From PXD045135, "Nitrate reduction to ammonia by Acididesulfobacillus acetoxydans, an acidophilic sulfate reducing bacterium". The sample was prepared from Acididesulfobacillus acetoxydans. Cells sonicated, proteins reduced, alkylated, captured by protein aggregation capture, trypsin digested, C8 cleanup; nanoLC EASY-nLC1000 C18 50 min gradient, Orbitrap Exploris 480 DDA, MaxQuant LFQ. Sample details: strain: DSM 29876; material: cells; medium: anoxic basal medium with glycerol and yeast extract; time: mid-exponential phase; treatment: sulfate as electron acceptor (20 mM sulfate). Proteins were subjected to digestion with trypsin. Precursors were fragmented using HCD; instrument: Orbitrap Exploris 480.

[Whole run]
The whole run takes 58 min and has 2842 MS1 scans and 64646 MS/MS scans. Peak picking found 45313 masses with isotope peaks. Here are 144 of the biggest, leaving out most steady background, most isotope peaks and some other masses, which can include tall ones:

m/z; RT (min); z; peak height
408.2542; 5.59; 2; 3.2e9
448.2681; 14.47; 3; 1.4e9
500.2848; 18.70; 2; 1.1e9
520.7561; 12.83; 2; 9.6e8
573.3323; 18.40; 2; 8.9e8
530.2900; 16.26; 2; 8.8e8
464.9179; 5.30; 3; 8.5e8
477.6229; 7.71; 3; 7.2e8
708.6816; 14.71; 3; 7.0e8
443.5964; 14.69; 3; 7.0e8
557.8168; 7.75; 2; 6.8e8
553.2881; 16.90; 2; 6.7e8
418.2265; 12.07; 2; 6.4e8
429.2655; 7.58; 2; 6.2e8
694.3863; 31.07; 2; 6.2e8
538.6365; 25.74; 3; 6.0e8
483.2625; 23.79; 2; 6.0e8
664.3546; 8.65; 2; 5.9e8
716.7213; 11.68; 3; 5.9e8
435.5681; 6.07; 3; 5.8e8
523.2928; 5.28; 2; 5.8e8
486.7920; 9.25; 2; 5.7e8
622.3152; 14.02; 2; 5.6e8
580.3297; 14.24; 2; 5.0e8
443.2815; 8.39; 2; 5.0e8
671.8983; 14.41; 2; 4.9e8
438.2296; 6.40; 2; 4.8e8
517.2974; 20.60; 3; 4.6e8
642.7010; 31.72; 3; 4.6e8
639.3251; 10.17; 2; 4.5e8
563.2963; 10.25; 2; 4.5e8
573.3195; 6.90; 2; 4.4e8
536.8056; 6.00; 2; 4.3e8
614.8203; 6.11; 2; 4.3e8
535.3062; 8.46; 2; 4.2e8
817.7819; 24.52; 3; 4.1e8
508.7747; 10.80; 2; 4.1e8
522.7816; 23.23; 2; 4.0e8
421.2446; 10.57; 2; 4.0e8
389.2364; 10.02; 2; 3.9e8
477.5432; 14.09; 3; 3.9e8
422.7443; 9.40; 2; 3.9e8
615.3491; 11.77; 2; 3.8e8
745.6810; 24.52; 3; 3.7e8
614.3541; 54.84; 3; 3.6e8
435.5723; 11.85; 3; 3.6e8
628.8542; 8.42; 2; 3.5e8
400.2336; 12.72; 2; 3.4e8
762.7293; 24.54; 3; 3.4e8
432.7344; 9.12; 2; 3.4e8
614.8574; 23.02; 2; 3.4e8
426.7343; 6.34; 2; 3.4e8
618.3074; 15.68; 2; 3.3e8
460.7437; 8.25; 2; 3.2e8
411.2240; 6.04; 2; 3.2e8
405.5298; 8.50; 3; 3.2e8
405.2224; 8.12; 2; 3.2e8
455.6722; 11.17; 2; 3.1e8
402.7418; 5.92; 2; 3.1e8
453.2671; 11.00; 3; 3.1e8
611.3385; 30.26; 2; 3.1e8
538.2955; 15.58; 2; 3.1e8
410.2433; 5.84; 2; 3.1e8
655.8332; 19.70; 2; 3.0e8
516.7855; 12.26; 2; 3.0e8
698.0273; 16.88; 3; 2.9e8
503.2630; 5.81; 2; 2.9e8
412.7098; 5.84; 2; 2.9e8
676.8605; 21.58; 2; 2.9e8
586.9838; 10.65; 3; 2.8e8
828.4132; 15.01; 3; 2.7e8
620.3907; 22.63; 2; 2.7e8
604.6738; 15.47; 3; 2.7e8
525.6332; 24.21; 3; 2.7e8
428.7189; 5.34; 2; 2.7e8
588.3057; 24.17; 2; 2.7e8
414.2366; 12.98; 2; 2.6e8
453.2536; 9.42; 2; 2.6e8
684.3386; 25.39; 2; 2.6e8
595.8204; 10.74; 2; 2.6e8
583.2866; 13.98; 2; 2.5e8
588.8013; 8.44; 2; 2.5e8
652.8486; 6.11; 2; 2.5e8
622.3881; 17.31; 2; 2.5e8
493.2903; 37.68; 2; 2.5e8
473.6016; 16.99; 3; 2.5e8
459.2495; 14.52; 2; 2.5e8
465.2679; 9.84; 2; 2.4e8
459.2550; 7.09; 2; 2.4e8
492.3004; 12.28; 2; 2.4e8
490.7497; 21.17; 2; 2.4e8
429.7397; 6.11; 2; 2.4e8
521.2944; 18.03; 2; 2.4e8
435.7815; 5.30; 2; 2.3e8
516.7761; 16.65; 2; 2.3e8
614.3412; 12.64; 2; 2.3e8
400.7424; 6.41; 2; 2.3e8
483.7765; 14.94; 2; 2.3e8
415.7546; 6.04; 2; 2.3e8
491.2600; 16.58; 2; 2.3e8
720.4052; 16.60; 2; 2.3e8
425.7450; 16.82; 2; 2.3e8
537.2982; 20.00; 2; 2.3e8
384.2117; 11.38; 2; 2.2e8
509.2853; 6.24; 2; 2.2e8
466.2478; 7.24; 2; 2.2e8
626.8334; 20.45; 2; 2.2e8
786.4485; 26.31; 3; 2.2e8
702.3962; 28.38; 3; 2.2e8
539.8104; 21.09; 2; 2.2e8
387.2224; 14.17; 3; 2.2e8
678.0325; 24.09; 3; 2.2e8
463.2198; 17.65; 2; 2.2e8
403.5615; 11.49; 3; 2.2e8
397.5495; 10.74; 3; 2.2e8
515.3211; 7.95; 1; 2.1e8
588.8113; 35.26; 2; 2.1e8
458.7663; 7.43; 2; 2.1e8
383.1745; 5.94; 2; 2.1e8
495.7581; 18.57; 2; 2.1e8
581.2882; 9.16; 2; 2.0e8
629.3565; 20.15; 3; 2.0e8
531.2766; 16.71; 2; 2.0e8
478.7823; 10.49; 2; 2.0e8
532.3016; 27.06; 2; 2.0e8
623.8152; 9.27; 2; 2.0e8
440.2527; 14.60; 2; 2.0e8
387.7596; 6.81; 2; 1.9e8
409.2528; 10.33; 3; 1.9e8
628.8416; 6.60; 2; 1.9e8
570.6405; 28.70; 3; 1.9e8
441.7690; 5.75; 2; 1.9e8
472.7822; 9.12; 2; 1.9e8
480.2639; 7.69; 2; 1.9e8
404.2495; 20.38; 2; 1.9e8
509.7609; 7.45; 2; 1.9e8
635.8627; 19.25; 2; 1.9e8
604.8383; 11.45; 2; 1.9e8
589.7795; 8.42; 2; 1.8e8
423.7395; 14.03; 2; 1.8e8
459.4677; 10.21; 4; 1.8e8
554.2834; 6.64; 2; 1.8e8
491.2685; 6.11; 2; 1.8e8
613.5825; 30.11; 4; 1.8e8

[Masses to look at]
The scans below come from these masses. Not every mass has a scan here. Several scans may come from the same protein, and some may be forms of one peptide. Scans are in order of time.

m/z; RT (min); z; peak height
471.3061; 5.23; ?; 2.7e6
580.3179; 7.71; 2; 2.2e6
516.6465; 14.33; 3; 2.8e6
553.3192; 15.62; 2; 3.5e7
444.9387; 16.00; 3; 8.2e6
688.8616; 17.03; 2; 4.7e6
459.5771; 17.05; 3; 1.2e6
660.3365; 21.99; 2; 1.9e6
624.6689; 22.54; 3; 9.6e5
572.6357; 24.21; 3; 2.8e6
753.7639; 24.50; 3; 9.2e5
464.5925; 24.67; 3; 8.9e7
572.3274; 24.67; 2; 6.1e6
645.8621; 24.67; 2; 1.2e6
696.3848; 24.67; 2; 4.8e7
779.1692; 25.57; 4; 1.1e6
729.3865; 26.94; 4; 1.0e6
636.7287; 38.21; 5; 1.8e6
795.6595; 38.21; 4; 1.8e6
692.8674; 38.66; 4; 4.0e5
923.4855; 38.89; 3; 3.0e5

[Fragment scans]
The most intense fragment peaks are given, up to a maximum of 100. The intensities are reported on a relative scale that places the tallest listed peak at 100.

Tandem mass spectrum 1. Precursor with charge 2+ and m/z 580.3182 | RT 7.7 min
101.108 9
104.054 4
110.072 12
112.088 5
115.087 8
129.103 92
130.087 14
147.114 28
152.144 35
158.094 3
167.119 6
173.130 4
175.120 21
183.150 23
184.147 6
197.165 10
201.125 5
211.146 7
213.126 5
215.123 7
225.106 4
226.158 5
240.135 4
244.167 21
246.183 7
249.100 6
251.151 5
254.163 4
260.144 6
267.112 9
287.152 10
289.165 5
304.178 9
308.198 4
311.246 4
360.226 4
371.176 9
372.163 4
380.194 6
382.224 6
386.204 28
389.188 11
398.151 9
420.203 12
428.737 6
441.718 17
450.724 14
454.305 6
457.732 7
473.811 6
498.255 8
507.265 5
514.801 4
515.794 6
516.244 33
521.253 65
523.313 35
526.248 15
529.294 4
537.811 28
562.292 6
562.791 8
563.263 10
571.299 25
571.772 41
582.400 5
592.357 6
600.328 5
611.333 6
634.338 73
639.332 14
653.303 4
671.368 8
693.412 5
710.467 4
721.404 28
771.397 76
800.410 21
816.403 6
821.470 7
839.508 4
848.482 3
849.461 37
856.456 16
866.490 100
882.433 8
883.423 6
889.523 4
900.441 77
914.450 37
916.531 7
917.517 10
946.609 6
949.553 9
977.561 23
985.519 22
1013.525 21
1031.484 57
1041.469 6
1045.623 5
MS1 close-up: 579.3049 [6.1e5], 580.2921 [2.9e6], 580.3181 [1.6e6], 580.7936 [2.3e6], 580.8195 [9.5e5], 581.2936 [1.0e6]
Peak annotations: 147.114 (y1 +K); 246.183 (y2 +V); 360.226 (y3 +N); 856.456 (y8); 428.737 (y8^2+); 304.178 (b2 +FR); 529.294 (b4 +PQ); 600.328 (b5 +A); 671.368 (b6 +A); 800.410 (b7 +E); 914.450 (b8 +N); 457.732 (b8^2+); 1013.525 (b9 +V); 507.265 (b9^2+); 129.103 (y1-H2O); 130.087 (y1-NH3); 287.152 (b2-NH3); 498.255 (b9-H2O^2+); 101.108 (imm. K); 112.088 (imm. R-NH3)
Proposed peptide: FRPQAAENVK (high)
Likely interfering peptide: KMEHLTMNR, 2+, precursor 580.29. Ions: 175.120 (y1); 260.144 (b2); 289.165 (y2); 389.188 (b3); 420.203 (y3); 521.253 (y4); 526.248 (b4); 634.338 (y5); 639.332 (b5); 771.397 (y6); 900.441 (y7); 1031.484 (y8)

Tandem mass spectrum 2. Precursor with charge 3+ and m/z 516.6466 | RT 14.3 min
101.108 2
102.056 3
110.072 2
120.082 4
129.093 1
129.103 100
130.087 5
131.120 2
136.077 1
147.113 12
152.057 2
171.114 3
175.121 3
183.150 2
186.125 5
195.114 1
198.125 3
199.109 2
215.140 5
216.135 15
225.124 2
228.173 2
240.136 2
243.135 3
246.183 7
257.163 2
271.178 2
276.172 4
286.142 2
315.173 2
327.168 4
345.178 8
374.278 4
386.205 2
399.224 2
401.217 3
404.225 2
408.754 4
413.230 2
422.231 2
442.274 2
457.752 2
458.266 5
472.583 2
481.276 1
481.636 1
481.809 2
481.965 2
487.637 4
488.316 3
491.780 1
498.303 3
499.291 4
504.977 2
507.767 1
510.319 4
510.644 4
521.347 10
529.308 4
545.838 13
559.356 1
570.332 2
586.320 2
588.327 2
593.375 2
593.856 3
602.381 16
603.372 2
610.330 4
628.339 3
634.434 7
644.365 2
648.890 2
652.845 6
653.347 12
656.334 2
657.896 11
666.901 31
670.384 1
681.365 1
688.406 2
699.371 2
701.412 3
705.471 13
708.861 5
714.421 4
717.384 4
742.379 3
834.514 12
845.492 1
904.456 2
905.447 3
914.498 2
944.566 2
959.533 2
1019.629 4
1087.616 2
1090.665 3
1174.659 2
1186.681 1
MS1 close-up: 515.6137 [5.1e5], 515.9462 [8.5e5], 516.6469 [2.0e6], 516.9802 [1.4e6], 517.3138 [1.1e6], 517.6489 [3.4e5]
Peak annotations: 147.113 (y1 +K); 246.183 (y2 +V); 374.278 (y3 +K); 521.347 (y4 +F); 634.434 (y5 +L); 705.471 (y6 +A); 834.514 (y7 +E); 481.809 (y8^2+ +K); 1019.629 (y9 +G); 510.319 (y9^2+); 1090.665 (y10 +A); 545.838 (y10^2+); 602.381 (y11^2+ +L); 666.901 (y12^2+ +E); 487.637 (y13^3+ +K); 216.135 (b2 +SK); 345.178 (b3 +E); 458.266 (b4 +L); 529.308 (b5 +A); 586.320 (b6 +G); 714.421 (b7 +K); 422.231 (b8^2+ +E); 914.498 (b9 +A); 457.752 (b9^2+); 1174.659 (b11 +LF); 701.412 (b13^2+ +KV); 129.103 (y1-H2O); 130.087 (y1-NH3); 228.173 (y2-H2O); 408.754 (y7-H2O^2+); 593.375 (y11-H2O^2+); 657.896 (y12-H2O^2+); 198.125 (b2-H2O); 199.109 (b2-NH3); 327.168 (b3-H2O); 413.230 (b8-H2O^2+); 510.644 (precursor-H2O^3+); 186.125 (internal GK); 215.140 (internal EL-CO); 225.124 (internal EL-H2O); 243.135 (internal EL); 257.163 (internal AGK); 276.172 (internal FK); 386.205 (internal AGKE); 101.108 (imm. K); 102.056 (imm. E); 120.082 (imm. F)
Proposed peptide: SKELAGKEALFKVK (high)

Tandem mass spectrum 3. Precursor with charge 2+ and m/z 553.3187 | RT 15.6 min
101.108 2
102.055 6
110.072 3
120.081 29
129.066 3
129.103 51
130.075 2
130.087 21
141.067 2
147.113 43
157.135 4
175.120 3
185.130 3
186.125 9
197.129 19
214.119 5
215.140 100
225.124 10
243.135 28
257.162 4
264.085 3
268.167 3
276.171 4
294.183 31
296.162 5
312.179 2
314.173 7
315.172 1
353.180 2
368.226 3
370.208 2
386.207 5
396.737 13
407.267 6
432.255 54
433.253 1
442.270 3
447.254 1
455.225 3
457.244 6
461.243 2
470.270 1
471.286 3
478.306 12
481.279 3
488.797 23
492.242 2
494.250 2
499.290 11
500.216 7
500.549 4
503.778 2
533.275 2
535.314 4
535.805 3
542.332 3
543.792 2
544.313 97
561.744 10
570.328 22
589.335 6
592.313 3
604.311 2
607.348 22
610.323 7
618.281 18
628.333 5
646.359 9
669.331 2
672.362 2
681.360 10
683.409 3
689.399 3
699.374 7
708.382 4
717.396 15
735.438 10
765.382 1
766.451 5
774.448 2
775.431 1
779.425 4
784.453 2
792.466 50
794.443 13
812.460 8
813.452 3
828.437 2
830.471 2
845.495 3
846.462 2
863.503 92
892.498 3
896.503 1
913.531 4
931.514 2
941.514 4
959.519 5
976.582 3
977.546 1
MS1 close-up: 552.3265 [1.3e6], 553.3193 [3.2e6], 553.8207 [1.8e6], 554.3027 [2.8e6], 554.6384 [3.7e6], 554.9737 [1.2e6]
Peak annotations: 147.113 (y1 +K); 294.183 (y2 +F); 407.267 (y3 +L); 478.306 (y4 +A); 607.348 (y5 +E); 735.438 (y6 +K); 368.226 (y6^2+); 792.466 (y7 +G); 396.737 (y7^2+); 863.503 (y8 +A); 432.255 (y8^2+); 976.582 (y9 +L); 488.797 (y9^2+); 243.135 (b2 +EL); 314.173 (b3 +A); 499.290 (b5 +GK); 628.333 (b6 +E); 699.374 (b7 +A); 812.460 (b8 +L); 959.519 (b9 +F); 129.103 (y1-H2O); 130.087 (y1-NH3); 276.171 (y2-H2O); 589.335 (y5-H2O); 774.448 (y7-H2O); 775.431 (y7-NH3); 845.495 (y8-H2O); 225.124 (b2-H2O); 296.162 (b3-H2O); 353.180 (b4-H2O); 481.279 (b5-H2O); 610.323 (b6-H2O); 681.360 (b7-H2O); 794.443 (b8-H2O); 941.514 (b9-H2O); 102.055 (a1); 215.140 (a2); 544.313 (precursor-H2O^2+); 129.066 (internal AG); 157.135 (internal LA-CO); 185.130 (internal LA); 186.125 (internal GK); 257.162 (internal AGK); 386.207 (internal AGKE); 442.270 (internal KEAL); 461.243 (internal EALF); 101.108 (imm. K); 120.081 (imm. F)
Proposed peptide: ELAGKEALFK (high)

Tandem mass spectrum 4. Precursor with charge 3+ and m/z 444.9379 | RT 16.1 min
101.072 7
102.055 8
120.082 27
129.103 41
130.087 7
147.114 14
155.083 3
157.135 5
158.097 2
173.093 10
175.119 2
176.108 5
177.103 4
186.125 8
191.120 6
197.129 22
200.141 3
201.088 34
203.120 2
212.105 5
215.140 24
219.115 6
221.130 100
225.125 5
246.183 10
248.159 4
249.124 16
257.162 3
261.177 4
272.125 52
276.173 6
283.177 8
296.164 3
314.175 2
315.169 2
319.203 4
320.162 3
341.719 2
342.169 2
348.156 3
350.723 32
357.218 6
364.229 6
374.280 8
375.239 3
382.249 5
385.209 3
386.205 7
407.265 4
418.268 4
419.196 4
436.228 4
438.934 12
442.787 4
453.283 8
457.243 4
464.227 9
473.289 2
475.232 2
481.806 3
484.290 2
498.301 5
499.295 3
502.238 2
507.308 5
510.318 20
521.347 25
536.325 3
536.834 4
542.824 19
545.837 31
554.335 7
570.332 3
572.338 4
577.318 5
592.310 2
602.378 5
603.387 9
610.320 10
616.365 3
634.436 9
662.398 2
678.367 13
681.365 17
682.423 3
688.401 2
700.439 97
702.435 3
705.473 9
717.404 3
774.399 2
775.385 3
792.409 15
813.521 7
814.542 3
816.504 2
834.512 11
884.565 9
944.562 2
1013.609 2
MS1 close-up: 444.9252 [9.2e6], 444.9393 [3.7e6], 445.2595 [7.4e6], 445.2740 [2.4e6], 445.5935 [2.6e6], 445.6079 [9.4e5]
Compared with scan 2, the neutral mass is about 215.13 Da lighter. The peaks in common include scan 2's y4, y5, y6, y7, y8^2+, y9^2+, y10^2+ and y11^2+. Shifted by that mass: scan 2's b5 to 314.175 (b3 here), b7 to 499.295 (b5 here).
Peak annotations: 147.114 (y1 +K); 246.183 (y2 +V); 374.280 (y3 +K); 521.347 (y4 +F); 261.177 (y4^2+); 634.436 (y5 +L); 705.473 (y6 +A); 834.512 (y7 +E); 481.806 (y8^2+ +K); 510.318 (y9^2+ +G); 545.837 (y10^2+ +A); 364.229 (y10^3+); 602.378 (y11^2+ +L); 314.175 (b3 +ELA); 499.295 (b5 +GK); 129.103 (y1-H2O); 130.087 (y1-NH3); 816.504 (y7-H2O); 473.289 (y8-NH3^2+); 536.834 (y10-H2O^2+); 225.125 (b2-H2O); 296.164 (b3-H2O); 610.320 (b6-H2O); 681.365 (b7-H2O); 102.055 (a1); 215.140 (a2); 438.934 (precursor-H2O^3+); 257.162 (internal AGK); 315.169 (internal GKE); 375.239 (internal FKV); 386.205 (internal AGKE); 120.082 (imm. F)
Proposed peptide: ELAGKEALFKVK (high)
Likely interfering peptide: TFAEALPGKVATK, 3+, precursor 444.92. Ions: 248.159 (y2); 249.124 (b2); 320.162 (b3); 418.268 (y4); 603.387 (y6); 700.439 (y7); 813.521 (y8); 884.565 (y9); 1013.609 (y10)

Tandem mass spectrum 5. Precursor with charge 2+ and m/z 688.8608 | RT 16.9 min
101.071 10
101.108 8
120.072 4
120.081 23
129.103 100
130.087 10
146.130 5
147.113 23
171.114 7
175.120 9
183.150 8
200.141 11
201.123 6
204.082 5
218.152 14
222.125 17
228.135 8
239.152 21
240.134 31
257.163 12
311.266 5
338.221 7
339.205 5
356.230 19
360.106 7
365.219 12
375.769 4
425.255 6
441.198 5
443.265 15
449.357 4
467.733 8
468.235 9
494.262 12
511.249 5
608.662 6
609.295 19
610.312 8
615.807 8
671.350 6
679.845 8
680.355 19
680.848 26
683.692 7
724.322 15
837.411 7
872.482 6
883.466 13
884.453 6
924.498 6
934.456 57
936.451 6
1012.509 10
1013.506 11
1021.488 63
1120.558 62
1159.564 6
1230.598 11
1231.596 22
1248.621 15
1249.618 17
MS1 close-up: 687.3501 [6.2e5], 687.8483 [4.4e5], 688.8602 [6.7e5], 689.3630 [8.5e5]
Peak annotations: 147.113 (y1 +K); 218.152 (y2 +A); 365.219 (y3 +F); 494.262 (y4 +E); 609.295 (y5 +D); 724.322 (y6 +D); 837.411 (y7 +L); 934.456 (y8 +P); 467.733 (y8^2+); 1021.488 (y9 +S); 511.249 (y9^2+); 1120.558 (y10 +V); 1248.621 (y11 +Q); 257.163 (b2 +KQ); 356.230 (b3 +V); 443.265 (b4 +S); 883.466 (b8); 1012.509 (b9 +E); 1159.564 (b10 +F); 1230.598 (b11 +A); 615.807 (b11^2+); 129.103 (y1-H2O); 130.087 (y1-NH3); 200.141 (y2-H2O); 201.123 (y2-NH3); 1231.596 (y11-NH3); 239.152 (b2-H2O); 240.134 (b2-NH3); 338.221 (b3-H2O); 339.205 (b3-NH3); 425.255 (b4-H2O); 101.108 (a1); 679.845 (precursor-H2O^2+); 680.355 (precursor-NH3^2+); 228.135 (internal QV); 360.106 (internal DDE); 441.198 (internal PLDD); 101.071 (imm. Q); 120.081 (imm. F); 468.235 (y8^2+ M+1); 1013.506 (b9 M+1); 1249.618 (y11 M+1)
Proposed peptide: KQVSPLDDEFAK (high)

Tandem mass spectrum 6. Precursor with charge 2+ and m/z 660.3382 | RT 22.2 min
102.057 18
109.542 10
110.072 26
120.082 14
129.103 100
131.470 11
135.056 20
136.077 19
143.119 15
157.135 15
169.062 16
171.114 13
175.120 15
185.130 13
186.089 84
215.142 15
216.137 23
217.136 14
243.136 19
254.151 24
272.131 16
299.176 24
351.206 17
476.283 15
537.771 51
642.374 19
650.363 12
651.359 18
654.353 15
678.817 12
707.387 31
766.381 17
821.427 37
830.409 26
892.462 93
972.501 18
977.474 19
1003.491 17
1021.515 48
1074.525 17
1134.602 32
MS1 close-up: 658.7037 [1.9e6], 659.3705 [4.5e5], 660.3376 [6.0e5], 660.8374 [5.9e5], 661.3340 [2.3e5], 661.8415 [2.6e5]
Peak annotations: 351.206 (y3 +GFK); 650.363 (y6 +GLE); 707.387 (y7 +G); 821.427 (y8 +N); 892.462 (y9 +A); 1021.515 (y10 +E); 1134.602 (y11 +L); 186.089 (b2 +AN); 299.176 (b3 +L); 129.103 (y1-H2O); 1003.491 (y10-H2O); 169.062 (b2-NH3); 102.057 (imm. E); 120.082 (imm. F)
Proposed peptide: ANLEANGGLEGFK (high)

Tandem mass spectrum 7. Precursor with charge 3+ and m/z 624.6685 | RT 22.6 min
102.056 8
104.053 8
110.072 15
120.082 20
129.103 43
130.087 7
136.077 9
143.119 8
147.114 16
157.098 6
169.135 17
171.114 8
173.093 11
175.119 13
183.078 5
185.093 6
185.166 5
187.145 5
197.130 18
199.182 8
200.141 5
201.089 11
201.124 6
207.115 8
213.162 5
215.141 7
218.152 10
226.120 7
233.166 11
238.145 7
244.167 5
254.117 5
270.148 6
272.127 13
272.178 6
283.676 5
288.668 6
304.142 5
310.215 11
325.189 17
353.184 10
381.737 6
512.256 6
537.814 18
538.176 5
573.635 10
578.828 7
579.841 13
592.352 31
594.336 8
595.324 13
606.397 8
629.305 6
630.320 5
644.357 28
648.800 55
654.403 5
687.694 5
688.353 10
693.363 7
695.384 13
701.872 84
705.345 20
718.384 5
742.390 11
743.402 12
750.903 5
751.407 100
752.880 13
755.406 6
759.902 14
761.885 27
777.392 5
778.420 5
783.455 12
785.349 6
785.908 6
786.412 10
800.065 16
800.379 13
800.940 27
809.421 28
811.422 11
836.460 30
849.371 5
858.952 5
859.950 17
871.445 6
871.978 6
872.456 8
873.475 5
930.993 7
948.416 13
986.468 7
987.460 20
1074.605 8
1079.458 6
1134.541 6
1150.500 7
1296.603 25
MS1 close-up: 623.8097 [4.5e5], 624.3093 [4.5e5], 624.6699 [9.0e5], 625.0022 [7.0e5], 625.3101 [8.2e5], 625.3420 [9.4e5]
Peak annotations: 175.119 (y1 +R); 579.841 (y10^2+); 644.357 (y11^2+ +E); 701.872 (y12^2+ +D); 751.407 (y13^2+ +V); 800.940 (y14^2+ +V); 836.460 (y15^2+ +A); 871.978 (y16^2+ +A); 201.089 (b2 +EA); 272.127 (b3 +A); 693.363 (y12-NH3^2+); 183.078 (b2-H2O); 254.117 (b3-H2O); 353.184 (b4-H2O); 102.056 (a1); 173.093 (a2)
Proposed peptide: EAAVVDESAVEAELKRR (high)

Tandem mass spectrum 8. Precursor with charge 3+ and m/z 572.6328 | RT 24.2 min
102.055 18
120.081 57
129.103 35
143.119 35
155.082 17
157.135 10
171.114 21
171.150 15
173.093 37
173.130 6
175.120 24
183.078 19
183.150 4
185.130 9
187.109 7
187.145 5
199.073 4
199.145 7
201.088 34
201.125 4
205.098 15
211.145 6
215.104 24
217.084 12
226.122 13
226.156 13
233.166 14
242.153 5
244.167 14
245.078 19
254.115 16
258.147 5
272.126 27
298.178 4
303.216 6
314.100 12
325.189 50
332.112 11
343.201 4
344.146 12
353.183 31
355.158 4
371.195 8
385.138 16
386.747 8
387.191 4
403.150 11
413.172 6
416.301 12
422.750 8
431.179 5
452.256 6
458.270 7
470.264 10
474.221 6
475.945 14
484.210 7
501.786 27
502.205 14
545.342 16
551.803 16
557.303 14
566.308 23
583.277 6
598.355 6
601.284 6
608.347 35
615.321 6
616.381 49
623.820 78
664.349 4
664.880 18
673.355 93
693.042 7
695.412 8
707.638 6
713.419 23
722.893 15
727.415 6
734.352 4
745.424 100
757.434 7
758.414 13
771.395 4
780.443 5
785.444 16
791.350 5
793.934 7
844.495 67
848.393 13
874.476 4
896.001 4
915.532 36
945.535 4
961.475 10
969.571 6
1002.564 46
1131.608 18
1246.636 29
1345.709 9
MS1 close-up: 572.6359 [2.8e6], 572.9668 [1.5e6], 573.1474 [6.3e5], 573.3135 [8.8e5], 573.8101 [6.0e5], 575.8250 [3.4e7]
Relative to scan 7, this peptide measures about 156.11 Da lighter. The peaks in common include that scan's b2, b3 and y1. Shifted by that mass, divided by the ion's charge: that scan's y10^2+ to 501.786 (y9^2+ here), y11^2+ to 566.308 (y10^2+ here), y12^2+ to 623.820 (y11^2+ here), y13^2+ to 673.355 (y12^2+ here), y14^2+ to 722.893 (y13^2+ here).
Peak annotations: 175.120 (y1 +R); 303.216 (y2 +K); 416.301 (y3 +L); 545.342 (y4 +E); 616.381 (y5 +A); 745.424 (y6 +E); 844.495 (y7 +V); 422.750 (y7^2+); 915.532 (y8 +A); 458.270 (y8^2+); 1002.564 (y9 +S); 501.786 (y9^2+); 1131.608 (y10 +E); 566.308 (y10^2+); 1246.636 (y11 +D); 623.820 (y11^2+); 1345.709 (y12 +V); 673.355 (y12^2+); 722.893 (y13^2+ +V); 758.414 (y14^2+ +A); 793.934 (y15^2+ +A); 201.088 (b2 +EA); 272.126 (b3 +A); 371.195 (b4 +V); 470.264 (b5 +V); 771.395 (b15^2+); 727.415 (y6-H2O); 557.303 (y10-H2O^2+); 664.349 (y12-H2O^2+); 183.078 (b2-H2O); 254.115 (b3-H2O); 353.183 (b4-H2O); 452.256 (b5-H2O); 102.055 (a1); 173.093 (a2); 343.201 (a4); 143.119 (internal AV-CO); 171.114 (internal AV); 171.150 (internal VV-CO); 187.109 (internal VD-CO); 199.073 (internal ES-H2O); 199.145 (internal VV); 215.104 (internal VD); 217.084 (internal ES); 242.153 (internal AAV); 245.078 (internal DE); 258.147 (internal SAV); 314.100 (internal DES-H2O); 332.112 (internal DES); 344.146 (internal VDE); 387.191 (internal ESAV); 403.150 (internal DESA); 431.179 (internal VDES)
Proposed peptide: EAAVVDESAVEAELKR (high)

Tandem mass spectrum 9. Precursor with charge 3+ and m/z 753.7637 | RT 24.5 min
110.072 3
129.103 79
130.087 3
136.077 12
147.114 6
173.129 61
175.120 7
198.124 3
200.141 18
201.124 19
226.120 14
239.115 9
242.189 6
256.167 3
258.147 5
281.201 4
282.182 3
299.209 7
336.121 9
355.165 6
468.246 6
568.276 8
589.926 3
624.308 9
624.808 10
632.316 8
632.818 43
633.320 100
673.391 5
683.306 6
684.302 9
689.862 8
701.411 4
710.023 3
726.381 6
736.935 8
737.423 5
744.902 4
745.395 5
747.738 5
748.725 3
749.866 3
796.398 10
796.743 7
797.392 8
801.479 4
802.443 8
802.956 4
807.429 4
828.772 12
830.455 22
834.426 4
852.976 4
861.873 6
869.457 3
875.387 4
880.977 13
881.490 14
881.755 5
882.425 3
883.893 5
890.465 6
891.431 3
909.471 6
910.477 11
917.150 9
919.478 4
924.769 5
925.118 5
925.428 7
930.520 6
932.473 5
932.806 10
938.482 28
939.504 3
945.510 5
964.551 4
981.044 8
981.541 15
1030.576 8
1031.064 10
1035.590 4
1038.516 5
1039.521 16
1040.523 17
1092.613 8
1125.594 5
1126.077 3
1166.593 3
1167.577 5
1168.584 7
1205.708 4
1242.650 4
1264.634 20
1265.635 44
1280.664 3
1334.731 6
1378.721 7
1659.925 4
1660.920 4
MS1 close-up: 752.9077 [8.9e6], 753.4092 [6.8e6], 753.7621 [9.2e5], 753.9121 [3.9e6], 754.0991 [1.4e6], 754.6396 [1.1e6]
Peak annotations: 147.114 (y1 +K); 673.391 (y6); 801.479 (y7 +K); 964.551 (y8 +Y); 1035.590 (y9 +A); 1092.613 (y10 +G); 1205.708 (y11 +L); 1334.731 (y12 +E); 1659.925 (y15 +PEV); 830.455 (y15^2+); 880.977 (y16^2+ +T); 930.520 (y17^2+ +V); 981.044 (y18^2+ +T); 1030.576 (y19^2+ +V); 200.141 (b2 +AK); 299.209 (b3 +V); 129.103 (y1-H2O); 130.087 (y1-NH3); 258.147 (y2-H2O); 281.201 (b3-H2O); 282.182 (b3-NH3); 136.077 (imm. Y); 981.541 (y18^2+ M+1); 1660.920 (y15 M+1)
Proposed peptide: AKVTVTPEVELGAYKGLQVEK (high)
Likely interfering peptide: KLPQELIDTYER, 2+, precursor 752.91. Ions: 175.120 (y1); 242.189 (b2); 568.276 (y4); 683.306 (y5); 909.471 (y7); 1038.516 (y8)

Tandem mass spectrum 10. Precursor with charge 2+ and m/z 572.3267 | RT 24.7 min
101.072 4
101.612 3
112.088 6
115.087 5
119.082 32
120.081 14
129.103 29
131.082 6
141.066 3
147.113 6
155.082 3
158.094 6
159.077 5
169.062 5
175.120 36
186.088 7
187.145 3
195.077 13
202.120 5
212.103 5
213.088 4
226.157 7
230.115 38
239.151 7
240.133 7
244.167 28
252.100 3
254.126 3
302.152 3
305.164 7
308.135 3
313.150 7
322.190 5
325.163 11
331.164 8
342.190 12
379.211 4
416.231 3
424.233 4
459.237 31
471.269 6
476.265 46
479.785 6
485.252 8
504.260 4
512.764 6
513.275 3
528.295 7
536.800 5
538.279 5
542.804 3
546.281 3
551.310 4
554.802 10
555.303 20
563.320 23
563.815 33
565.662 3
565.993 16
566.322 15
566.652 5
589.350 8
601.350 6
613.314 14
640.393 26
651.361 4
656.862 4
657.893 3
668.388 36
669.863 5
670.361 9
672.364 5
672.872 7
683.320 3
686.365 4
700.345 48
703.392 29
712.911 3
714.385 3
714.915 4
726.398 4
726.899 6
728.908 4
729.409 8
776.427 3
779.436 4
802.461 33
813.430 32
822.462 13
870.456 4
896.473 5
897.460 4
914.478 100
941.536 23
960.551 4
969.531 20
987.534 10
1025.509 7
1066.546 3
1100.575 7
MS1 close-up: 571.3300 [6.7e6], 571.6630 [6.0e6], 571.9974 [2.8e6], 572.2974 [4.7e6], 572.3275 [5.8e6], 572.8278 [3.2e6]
Peak annotations: 175.120 (y1 +R); 322.190 (y2 +F); 379.211 (y3 +G); 476.265 (y4 +P); 589.350 (y5 +I); 703.392 (y6 +N); 802.461 (y7 +V); 479.785 (y8^2+ +R); 186.088 (b2 +AN); 342.190 (b3 +R); 555.303 (b5 +VN); 668.388 (b6 +I); 822.462 (b8 +PG); 969.531 (b9 +F); 305.164 (y2-NH3); 459.237 (y4-NH3); 686.365 (y6-NH3); 941.536 (y8-NH3); 471.269 (y8-NH3^2+); 528.295 (y9-NH3^2+); 169.062 (b2-NH3); 325.163 (b3-NH3); 424.233 (b4-NH3); 538.279 (b5-NH3); 651.361 (b6-NH3); 158.094 (a2); 640.393 (a6); 563.320 (precursor-H2O^2+); 563.815 (precursor-NH3^2+); 155.082 (internal PG); 302.152 (internal PGF); 112.088 (imm. R-NH3); 120.081 (imm. F)
Proposed peptide: ANRVNIPGFR (high)

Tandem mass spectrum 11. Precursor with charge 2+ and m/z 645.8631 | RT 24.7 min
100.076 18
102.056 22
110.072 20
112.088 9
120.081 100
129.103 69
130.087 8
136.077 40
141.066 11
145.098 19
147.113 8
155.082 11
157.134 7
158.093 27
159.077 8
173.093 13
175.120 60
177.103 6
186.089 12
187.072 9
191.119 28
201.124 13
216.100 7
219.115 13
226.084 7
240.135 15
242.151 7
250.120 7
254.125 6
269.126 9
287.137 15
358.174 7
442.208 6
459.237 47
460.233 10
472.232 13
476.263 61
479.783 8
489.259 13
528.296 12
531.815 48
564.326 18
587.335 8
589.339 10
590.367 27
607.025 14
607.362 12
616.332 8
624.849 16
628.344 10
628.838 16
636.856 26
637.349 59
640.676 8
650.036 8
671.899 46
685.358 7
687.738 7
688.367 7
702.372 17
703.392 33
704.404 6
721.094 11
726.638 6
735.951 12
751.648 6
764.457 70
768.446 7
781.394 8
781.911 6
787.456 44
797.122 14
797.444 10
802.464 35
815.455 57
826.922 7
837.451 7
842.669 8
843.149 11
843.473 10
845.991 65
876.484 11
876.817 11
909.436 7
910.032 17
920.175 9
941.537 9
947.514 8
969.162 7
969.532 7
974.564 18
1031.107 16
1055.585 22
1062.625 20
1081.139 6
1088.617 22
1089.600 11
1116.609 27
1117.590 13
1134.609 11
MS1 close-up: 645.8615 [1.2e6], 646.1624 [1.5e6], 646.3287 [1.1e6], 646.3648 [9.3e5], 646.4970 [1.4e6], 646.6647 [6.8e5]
Against scan 10, the neutral mass is about 147.07 Da heavier. The two peak together, so the shorter may have broken off the longer in the ion source. Shared peaks include scan 10's y1, y4, y6, y7 and y8^2+. Moved by the same mass: that scan's b3 to 489.259 (b4 here), b5 to 702.372 (b6 here), b6 to 815.455 (b7 here), b8 to 969.532 (b9 here), b9 to 1116.609 (b10 here).
Peak annotations: 175.120 (y1 +R); 476.263 (y4 +PGF); 703.392 (y6 +NI); 802.464 (y7 +V); 479.783 (y8^2+ +R); 219.115 (b2 +FA); 489.259 (b4 +NR); 702.372 (b6 +VN); 815.455 (b7 +I); 969.532 (b9 +PG); 1116.609 (b10 +F); 158.093 (y1-NH3); 459.237 (y4-NH3); 941.537 (y8-NH3); 1055.585 (y9-NH3); 528.296 (y9-NH3^2+); 472.232 (b4-NH3); 797.444 (b7-H2O); 191.119 (a2); 787.456 (a7); 636.856 (precursor-H2O^2+); 637.349 (precursor-NH3^2+); 112.088 (imm. R-NH3); 120.081 (imm. F)
Proposed peptide: FANRVNIPGFR (high)

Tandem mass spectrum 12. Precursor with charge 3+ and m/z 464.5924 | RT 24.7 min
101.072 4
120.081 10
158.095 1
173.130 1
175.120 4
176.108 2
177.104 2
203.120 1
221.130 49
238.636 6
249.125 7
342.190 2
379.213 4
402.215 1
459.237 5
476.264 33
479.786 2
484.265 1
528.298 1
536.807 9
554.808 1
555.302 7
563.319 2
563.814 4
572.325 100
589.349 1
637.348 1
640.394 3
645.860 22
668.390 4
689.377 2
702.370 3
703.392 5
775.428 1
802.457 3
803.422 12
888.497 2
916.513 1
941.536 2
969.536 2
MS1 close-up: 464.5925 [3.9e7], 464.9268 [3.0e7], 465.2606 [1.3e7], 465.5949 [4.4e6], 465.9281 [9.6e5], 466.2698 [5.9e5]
Relative to scan 11, the neutral mass is about 101.04 Da heavier. The two peak together, so the shorter may have broken off the longer in the ion source. Shared peaks include that scan's y1, y4, y6, y7 and y8^2+. Shifted by that mass: that scan's b6 to 803.422 (b7 here), b7 to 916.513 (b8 here).
Peak annotations: 175.120 (y1 +R); 379.213 (y3 +GF); 476.264 (y4 +P); 238.636 (y4^2+); 589.349 (y5 +I); 703.392 (y6 +N); 802.457 (y7 +V); 479.786 (y8^2+ +R); 536.807 (y9^2+ +N); 572.325 (y10^2+ +A); 645.860 (y11^2+ +F); 249.125 (b2 +TF); 689.377 (b6); 803.422 (b7 +N); 402.215 (b7^2+); 916.513 (b8 +I); 158.095 (y1-NH3); 459.237 (y4-NH3); 941.536 (y8-NH3); 528.298 (y9-NH3^2+); 563.814 (y10-NH3^2+); 637.348 (y11-NH3^2+); 221.130 (a2); 775.428 (a7); 342.190 (internal ANR); 484.265 (internal NRVN); 120.081 (imm. F)
Proposed peptide: TFANRVNIPGFR (high)

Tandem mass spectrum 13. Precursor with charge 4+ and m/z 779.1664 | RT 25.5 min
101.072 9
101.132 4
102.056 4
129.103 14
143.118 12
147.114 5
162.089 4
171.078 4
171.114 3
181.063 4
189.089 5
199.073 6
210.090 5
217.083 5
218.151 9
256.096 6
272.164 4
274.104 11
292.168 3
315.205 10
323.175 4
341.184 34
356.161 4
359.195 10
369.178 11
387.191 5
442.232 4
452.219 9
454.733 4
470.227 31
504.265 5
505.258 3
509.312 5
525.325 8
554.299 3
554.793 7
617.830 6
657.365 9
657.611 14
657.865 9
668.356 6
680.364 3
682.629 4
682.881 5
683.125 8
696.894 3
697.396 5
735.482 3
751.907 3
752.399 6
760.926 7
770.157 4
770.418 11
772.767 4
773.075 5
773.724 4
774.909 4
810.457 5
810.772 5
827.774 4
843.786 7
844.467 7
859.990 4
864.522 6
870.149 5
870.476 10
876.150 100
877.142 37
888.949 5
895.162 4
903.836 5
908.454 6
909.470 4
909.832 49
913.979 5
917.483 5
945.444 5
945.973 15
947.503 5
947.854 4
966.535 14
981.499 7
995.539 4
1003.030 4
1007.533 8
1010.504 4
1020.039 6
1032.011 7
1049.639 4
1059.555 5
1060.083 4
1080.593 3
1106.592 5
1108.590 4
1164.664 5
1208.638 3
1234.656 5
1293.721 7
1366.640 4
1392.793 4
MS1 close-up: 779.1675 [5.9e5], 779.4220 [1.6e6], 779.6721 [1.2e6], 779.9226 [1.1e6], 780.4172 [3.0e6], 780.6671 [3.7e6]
Peak annotations: 147.114 (y1 +K); 218.151 (y2 +A); 509.312 (y4 +YK); 735.482 (y6 +LI); 864.522 (y7 +E); 1049.639 (y9 +GK); 525.325 (y9^2+); 1164.664 (y10 +D); 1293.721 (y11 +E); 1392.793 (y12 +V); 696.894 (y12^2+); 760.926 (y13^2+ +Q); 810.457 (y14^2+ +V); 859.990 (y15^2+ +V); 810.772 (y21^3+); 843.786 (y22^3+ +V); 876.150 (y23^3+ +P); 909.832 (y24^3+ +T); 966.535 (y26^3+ +GI); 995.539 (y27^3+ +S); 217.083 (b2 +ES); 274.104 (b3 +G); 387.191 (b4 +I); 129.103 (y1-H2O); 751.907 (y13-H2O^2+); 752.399 (y13-NH3^2+); 199.073 (b2-H2O); 256.096 (b3-H2O); 369.178 (b4-H2O); 470.227 (b5-H2O); 102.056 (a1); 189.089 (a2); 359.195 (a4); 774.909 (precursor-NH3^4+); 143.118 (internal GI-CO); 171.114 (internal GI); 272.164 (internal GIT); 292.168 (internal YK); 442.232 (internal DVVQ); 101.072 (imm. Q); 697.396 (y12^2+ M+1)
Proposed peptide: ESGITPVDRPEVDVVQVEDGKELIYKAK (high)

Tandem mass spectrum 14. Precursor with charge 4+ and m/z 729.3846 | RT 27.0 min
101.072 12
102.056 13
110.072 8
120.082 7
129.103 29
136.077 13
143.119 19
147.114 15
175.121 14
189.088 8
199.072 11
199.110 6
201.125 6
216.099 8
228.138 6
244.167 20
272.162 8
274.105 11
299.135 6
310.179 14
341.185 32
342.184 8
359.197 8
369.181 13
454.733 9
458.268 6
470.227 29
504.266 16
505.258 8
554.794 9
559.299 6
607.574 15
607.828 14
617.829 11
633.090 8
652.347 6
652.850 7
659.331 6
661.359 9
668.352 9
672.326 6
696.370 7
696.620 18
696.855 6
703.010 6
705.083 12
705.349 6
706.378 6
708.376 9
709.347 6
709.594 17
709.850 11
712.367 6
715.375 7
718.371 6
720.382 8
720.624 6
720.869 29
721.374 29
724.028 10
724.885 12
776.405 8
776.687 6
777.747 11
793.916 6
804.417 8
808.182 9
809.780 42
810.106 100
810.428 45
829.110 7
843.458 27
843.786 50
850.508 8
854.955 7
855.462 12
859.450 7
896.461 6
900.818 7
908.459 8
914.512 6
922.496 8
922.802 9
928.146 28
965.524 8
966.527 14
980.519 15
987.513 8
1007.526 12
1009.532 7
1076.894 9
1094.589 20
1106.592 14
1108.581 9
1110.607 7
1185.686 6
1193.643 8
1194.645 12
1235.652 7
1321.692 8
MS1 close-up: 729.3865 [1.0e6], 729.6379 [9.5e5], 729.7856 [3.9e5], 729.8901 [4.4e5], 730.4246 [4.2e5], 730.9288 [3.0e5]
Compared with scan 13, this peptide measures about 199.13 Da lighter. Recurring here: that scan's b3 and y1. Moved by the same mass: that scan's y4 to 310.179 (y2 here), y9 to 850.508 (y7 here), y10 to 965.524 (y8 here), y11 to 1094.589 (y9 here), y12 to 1193.643 (y10 here).
Peak annotations: 147.114 (y1 +K); 310.179 (y2 +Y); 850.508 (y7); 965.524 (y8 +D); 1094.589 (y9 +E); 1193.643 (y10 +V); 1321.692 (y11 +Q); 661.359 (y11^2+); 980.519 (y17^2+); 809.780 (y21^3+); 843.458 (y22^3+ +T); 274.105 (b3 +ESG); 129.103 (y1-H2O); 652.347 (y11-H2O^2+); 652.850 (y11-NH3^2+); 199.072 (b2-H2O); 369.181 (b4-H2O); 470.227 (b5-H2O); 102.056 (a1); 189.088 (a2); 724.885 (precursor-H2O^4+); 101.072 (imm. Q); 136.077 (imm. Y); 843.786 (y22^3+ M+1)
Proposed peptide: ESGITPVDRPEVDVVQVEDGKELIYK (fairly high)

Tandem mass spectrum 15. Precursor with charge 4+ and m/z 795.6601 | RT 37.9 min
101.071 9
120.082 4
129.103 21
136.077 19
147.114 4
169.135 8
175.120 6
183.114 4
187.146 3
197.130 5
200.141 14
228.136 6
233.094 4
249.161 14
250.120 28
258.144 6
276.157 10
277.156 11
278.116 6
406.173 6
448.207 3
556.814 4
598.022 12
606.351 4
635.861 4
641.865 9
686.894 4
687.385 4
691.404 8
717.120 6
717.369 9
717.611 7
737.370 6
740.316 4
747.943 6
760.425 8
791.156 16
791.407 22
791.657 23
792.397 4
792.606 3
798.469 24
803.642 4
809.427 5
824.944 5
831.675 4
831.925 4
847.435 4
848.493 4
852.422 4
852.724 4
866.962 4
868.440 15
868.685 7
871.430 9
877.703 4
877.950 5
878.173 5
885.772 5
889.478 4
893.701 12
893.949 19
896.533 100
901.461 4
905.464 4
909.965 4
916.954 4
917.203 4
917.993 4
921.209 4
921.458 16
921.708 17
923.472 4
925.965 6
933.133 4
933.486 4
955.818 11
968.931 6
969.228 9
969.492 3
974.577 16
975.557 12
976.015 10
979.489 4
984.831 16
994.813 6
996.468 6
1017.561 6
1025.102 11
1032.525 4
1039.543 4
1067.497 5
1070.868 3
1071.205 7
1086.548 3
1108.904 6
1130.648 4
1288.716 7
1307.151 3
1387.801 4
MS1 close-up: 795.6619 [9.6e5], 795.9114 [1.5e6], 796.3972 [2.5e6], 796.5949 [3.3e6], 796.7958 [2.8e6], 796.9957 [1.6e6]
Peak annotations: 175.120 (y1 +R); 686.894 (y12^2+); 760.425 (y13^2+ +F); 824.944 (y14^2+ +E); 917.993 (y16^2+ +VS); 1039.543 (y18^2+ +KD); 847.435 (y22^3+); 885.772 (y23^3+ +D); 923.472 (y24^3+ +L); 955.818 (y25^3+ +P); 717.120 (y25^4+); 984.831 (y26^3+ +S); 228.136 (b2 +QV); 606.351 (y10-NH3^2+); 101.071 (a1); 200.141 (a2); 791.156 (precursor-H2O^4+); 791.407 (precursor-NH3^4+); 120.082 (imm. F); 717.369 (y25^4+ M+1); 791.657 (precursor-NH3^4+ M+1)
Proposed peptide: QVSPLDDEFAKDVSEFGSLDELKADIRR (fairly high)
Likely interfering peptide: NYQTMLDLNAGKGPVYM[Oxidation]RTEEAIANLAKQYEGDEK, 5+, precursor 796.19. Ions: 147.114 (y1); 276.157 (y2); 278.116 (b2); 406.173 (b3); 448.207 (y4); 740.316 (y6); 996.468 (y8)

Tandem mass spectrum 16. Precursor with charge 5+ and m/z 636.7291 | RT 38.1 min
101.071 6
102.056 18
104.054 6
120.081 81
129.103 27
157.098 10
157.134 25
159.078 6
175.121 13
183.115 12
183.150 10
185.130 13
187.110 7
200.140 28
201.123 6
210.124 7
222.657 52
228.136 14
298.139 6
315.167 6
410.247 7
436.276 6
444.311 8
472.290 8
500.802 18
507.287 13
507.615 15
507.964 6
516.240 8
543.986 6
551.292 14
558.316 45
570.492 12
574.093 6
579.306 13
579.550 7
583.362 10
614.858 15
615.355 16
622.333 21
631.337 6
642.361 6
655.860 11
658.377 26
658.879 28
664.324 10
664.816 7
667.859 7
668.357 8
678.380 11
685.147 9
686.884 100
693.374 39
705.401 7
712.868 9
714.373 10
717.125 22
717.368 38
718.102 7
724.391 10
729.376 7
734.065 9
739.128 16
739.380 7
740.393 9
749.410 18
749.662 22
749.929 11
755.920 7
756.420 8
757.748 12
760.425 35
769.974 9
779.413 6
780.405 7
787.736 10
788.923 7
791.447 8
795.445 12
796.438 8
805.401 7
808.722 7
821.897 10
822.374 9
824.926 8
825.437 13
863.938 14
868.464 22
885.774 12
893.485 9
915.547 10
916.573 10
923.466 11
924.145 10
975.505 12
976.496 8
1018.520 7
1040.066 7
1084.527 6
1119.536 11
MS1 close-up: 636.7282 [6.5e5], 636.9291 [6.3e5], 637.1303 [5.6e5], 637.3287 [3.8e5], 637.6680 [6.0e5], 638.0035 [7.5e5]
The same neutral mass as scan 15, in a different charge state and at about the same time. Shared peaks include that scan's b2, y1, y12^2+, y13^2+, y14^2+, y23^3+ and y24^3+.
Peak annotations: 175.121 (y1 +R); 444.311 (y3 +IR); 222.657 (y3^2+); 436.276 (y7^2+); 500.802 (y8^2+ +E); 558.316 (y9^2+ +D); 614.858 (y10^2+ +L); 410.247 (y10^3+); 658.377 (y11^2+ +S); 686.884 (y12^2+ +G); 760.425 (y13^2+ +F); 507.287 (y13^3+); 824.926 (y14^2+ +E); 868.464 (y15^2+ +S); 579.306 (y15^3+); 975.505 (y17^2+ +DV); 693.374 (y18^3+ +K); 885.774 (y23^3+); 923.466 (y24^3+ +L); 228.136 (b2 +QV); 315.167 (b3 +S); 678.380 (y12-NH3^2+); 210.124 (b2-H2O); 298.139 (b3-NH3); 622.333 (b6-H2O); 664.324 (b12-H2O^2+); 664.816 (b12-NH3^2+); 821.897 (b15-H2O^2+); 822.374 (b15-NH3^2+); 101.071 (a1); 200.140 (a2); 183.115 (internal SL-H2O); 187.110 (internal VS); 201.123 (internal SL); 102.056 (imm. E); 120.081 (imm. F); 615.355 (y10^2+ M+1); 658.879 (y11^2+ M+1)
Proposed peptide: QVSPLDDEFAKDVSEFGSLDELKADIRR (high)

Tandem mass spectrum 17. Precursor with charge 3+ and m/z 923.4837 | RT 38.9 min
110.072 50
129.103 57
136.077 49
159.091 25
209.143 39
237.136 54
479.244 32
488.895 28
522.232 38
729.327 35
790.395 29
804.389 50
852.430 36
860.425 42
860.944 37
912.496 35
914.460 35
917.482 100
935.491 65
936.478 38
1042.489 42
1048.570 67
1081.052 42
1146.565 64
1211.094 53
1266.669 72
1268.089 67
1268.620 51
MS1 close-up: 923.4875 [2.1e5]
Peak annotations: 935.491 (y9); 1048.570 (y10 +L); 1266.669 (y23^2+); 237.136 (b2 +HV); 804.389 (b14^2+); 860.944 (b15^2+ +L); 917.482 (b16^2+ +L); 129.103 (y1-H2O); 852.430 (b15-NH3^2+); 209.143 (a2); 110.072 (imm. H); 136.077 (imm. Y)
Proposed peptide: HVGKETLYNEALDHLLGPTYAEAVK (low)

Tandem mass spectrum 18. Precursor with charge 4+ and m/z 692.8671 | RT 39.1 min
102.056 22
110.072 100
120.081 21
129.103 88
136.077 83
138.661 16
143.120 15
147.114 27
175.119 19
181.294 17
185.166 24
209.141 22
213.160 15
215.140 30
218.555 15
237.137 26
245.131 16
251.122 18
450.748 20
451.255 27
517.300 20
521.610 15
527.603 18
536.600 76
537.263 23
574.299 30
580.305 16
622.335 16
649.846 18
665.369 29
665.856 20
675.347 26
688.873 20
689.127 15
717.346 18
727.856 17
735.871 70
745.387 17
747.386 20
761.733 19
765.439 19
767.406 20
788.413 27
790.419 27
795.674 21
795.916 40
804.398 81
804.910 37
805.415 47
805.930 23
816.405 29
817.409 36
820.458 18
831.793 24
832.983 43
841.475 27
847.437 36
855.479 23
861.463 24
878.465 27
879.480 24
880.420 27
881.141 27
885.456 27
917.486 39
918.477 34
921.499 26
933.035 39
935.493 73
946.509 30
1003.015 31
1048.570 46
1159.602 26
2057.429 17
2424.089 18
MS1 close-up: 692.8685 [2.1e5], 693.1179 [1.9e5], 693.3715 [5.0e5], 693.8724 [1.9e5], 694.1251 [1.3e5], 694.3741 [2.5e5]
Peak annotations: 147.114 (y1 +K); 517.300 (y5); 878.465 (y8 +PTY); 935.493 (y9 +G); 1048.570 (y10 +L); 237.137 (b2 +HV); 765.439 (b7); 735.871 (b13^2+); 804.398 (b14^2+ +H); 536.600 (b14^3+); 574.299 (b15^3+ +L); 917.486 (b16^2+ +L); 129.103 (y1-H2O); 918.477 (y9-NH3); 790.419 (y15-H2O^2+); 209.141 (a2); 102.056 (imm. E); 110.072 (imm. H); 136.077 (imm. Y)
Proposed peptide: HVGKETLYNEALDHLLGPTYAEAVK (fairly high)

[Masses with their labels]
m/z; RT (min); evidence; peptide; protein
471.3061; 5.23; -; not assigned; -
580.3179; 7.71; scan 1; FRPQAAENVK; tig
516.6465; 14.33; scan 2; SKELAGKEALFKVK; tig
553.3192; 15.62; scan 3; ELAGKEALFK; tig
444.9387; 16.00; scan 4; ELAGKEALFKVK; tig
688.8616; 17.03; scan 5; KQVSPLDDEFAK; tig
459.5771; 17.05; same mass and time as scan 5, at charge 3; KQVSPLDDEFAK; tig
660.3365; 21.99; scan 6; ANLEANGGLEGFK; tig
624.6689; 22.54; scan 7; EAAVVDESAVEAELKRR; tig
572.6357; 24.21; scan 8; EAAVVDESAVEAELKR; tig
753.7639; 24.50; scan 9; AKVTVTPEVELGAYKGLQVEK; tig
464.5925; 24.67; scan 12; TFANRVNIPGFR; tig
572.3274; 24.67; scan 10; ANRVNIPGFR; tig
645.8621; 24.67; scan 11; FANRVNIPGFR; tig
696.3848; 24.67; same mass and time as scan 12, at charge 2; TFANRVNIPGFR; tig
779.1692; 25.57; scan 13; ESGITPVDRPEVDVVQVEDGKELIYKAK; tig
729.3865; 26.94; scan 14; ESGITPVDRPEVDVVQVEDGKELIYK; tig
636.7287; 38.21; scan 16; QVSPLDDEFAKDVSEFGSLDELKADIRR; tig
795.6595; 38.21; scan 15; QVSPLDDEFAKDVSEFGSLDELKADIRR; tig
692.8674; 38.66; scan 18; HVGKETLYNEALDHLLGPTYAEAVK; tig
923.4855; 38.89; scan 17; HVGKETLYNEALDHLLGPTYAEAVK (uncertain); tig, if the peptide is right

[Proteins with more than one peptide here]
- Scans 1, 2, 3, 4, 5, 6, 7, 8, 9, 10, 11, 12, 13, 14, 15, 16 and 18: 16 peptides of Trigger factor (tig, A0A8S0Y1G2). These scans cover residues 34-45, 57-145, 225-238, 245-273, 348-357 and 398-410 of its 427 residues. Scan 17 may belong here too.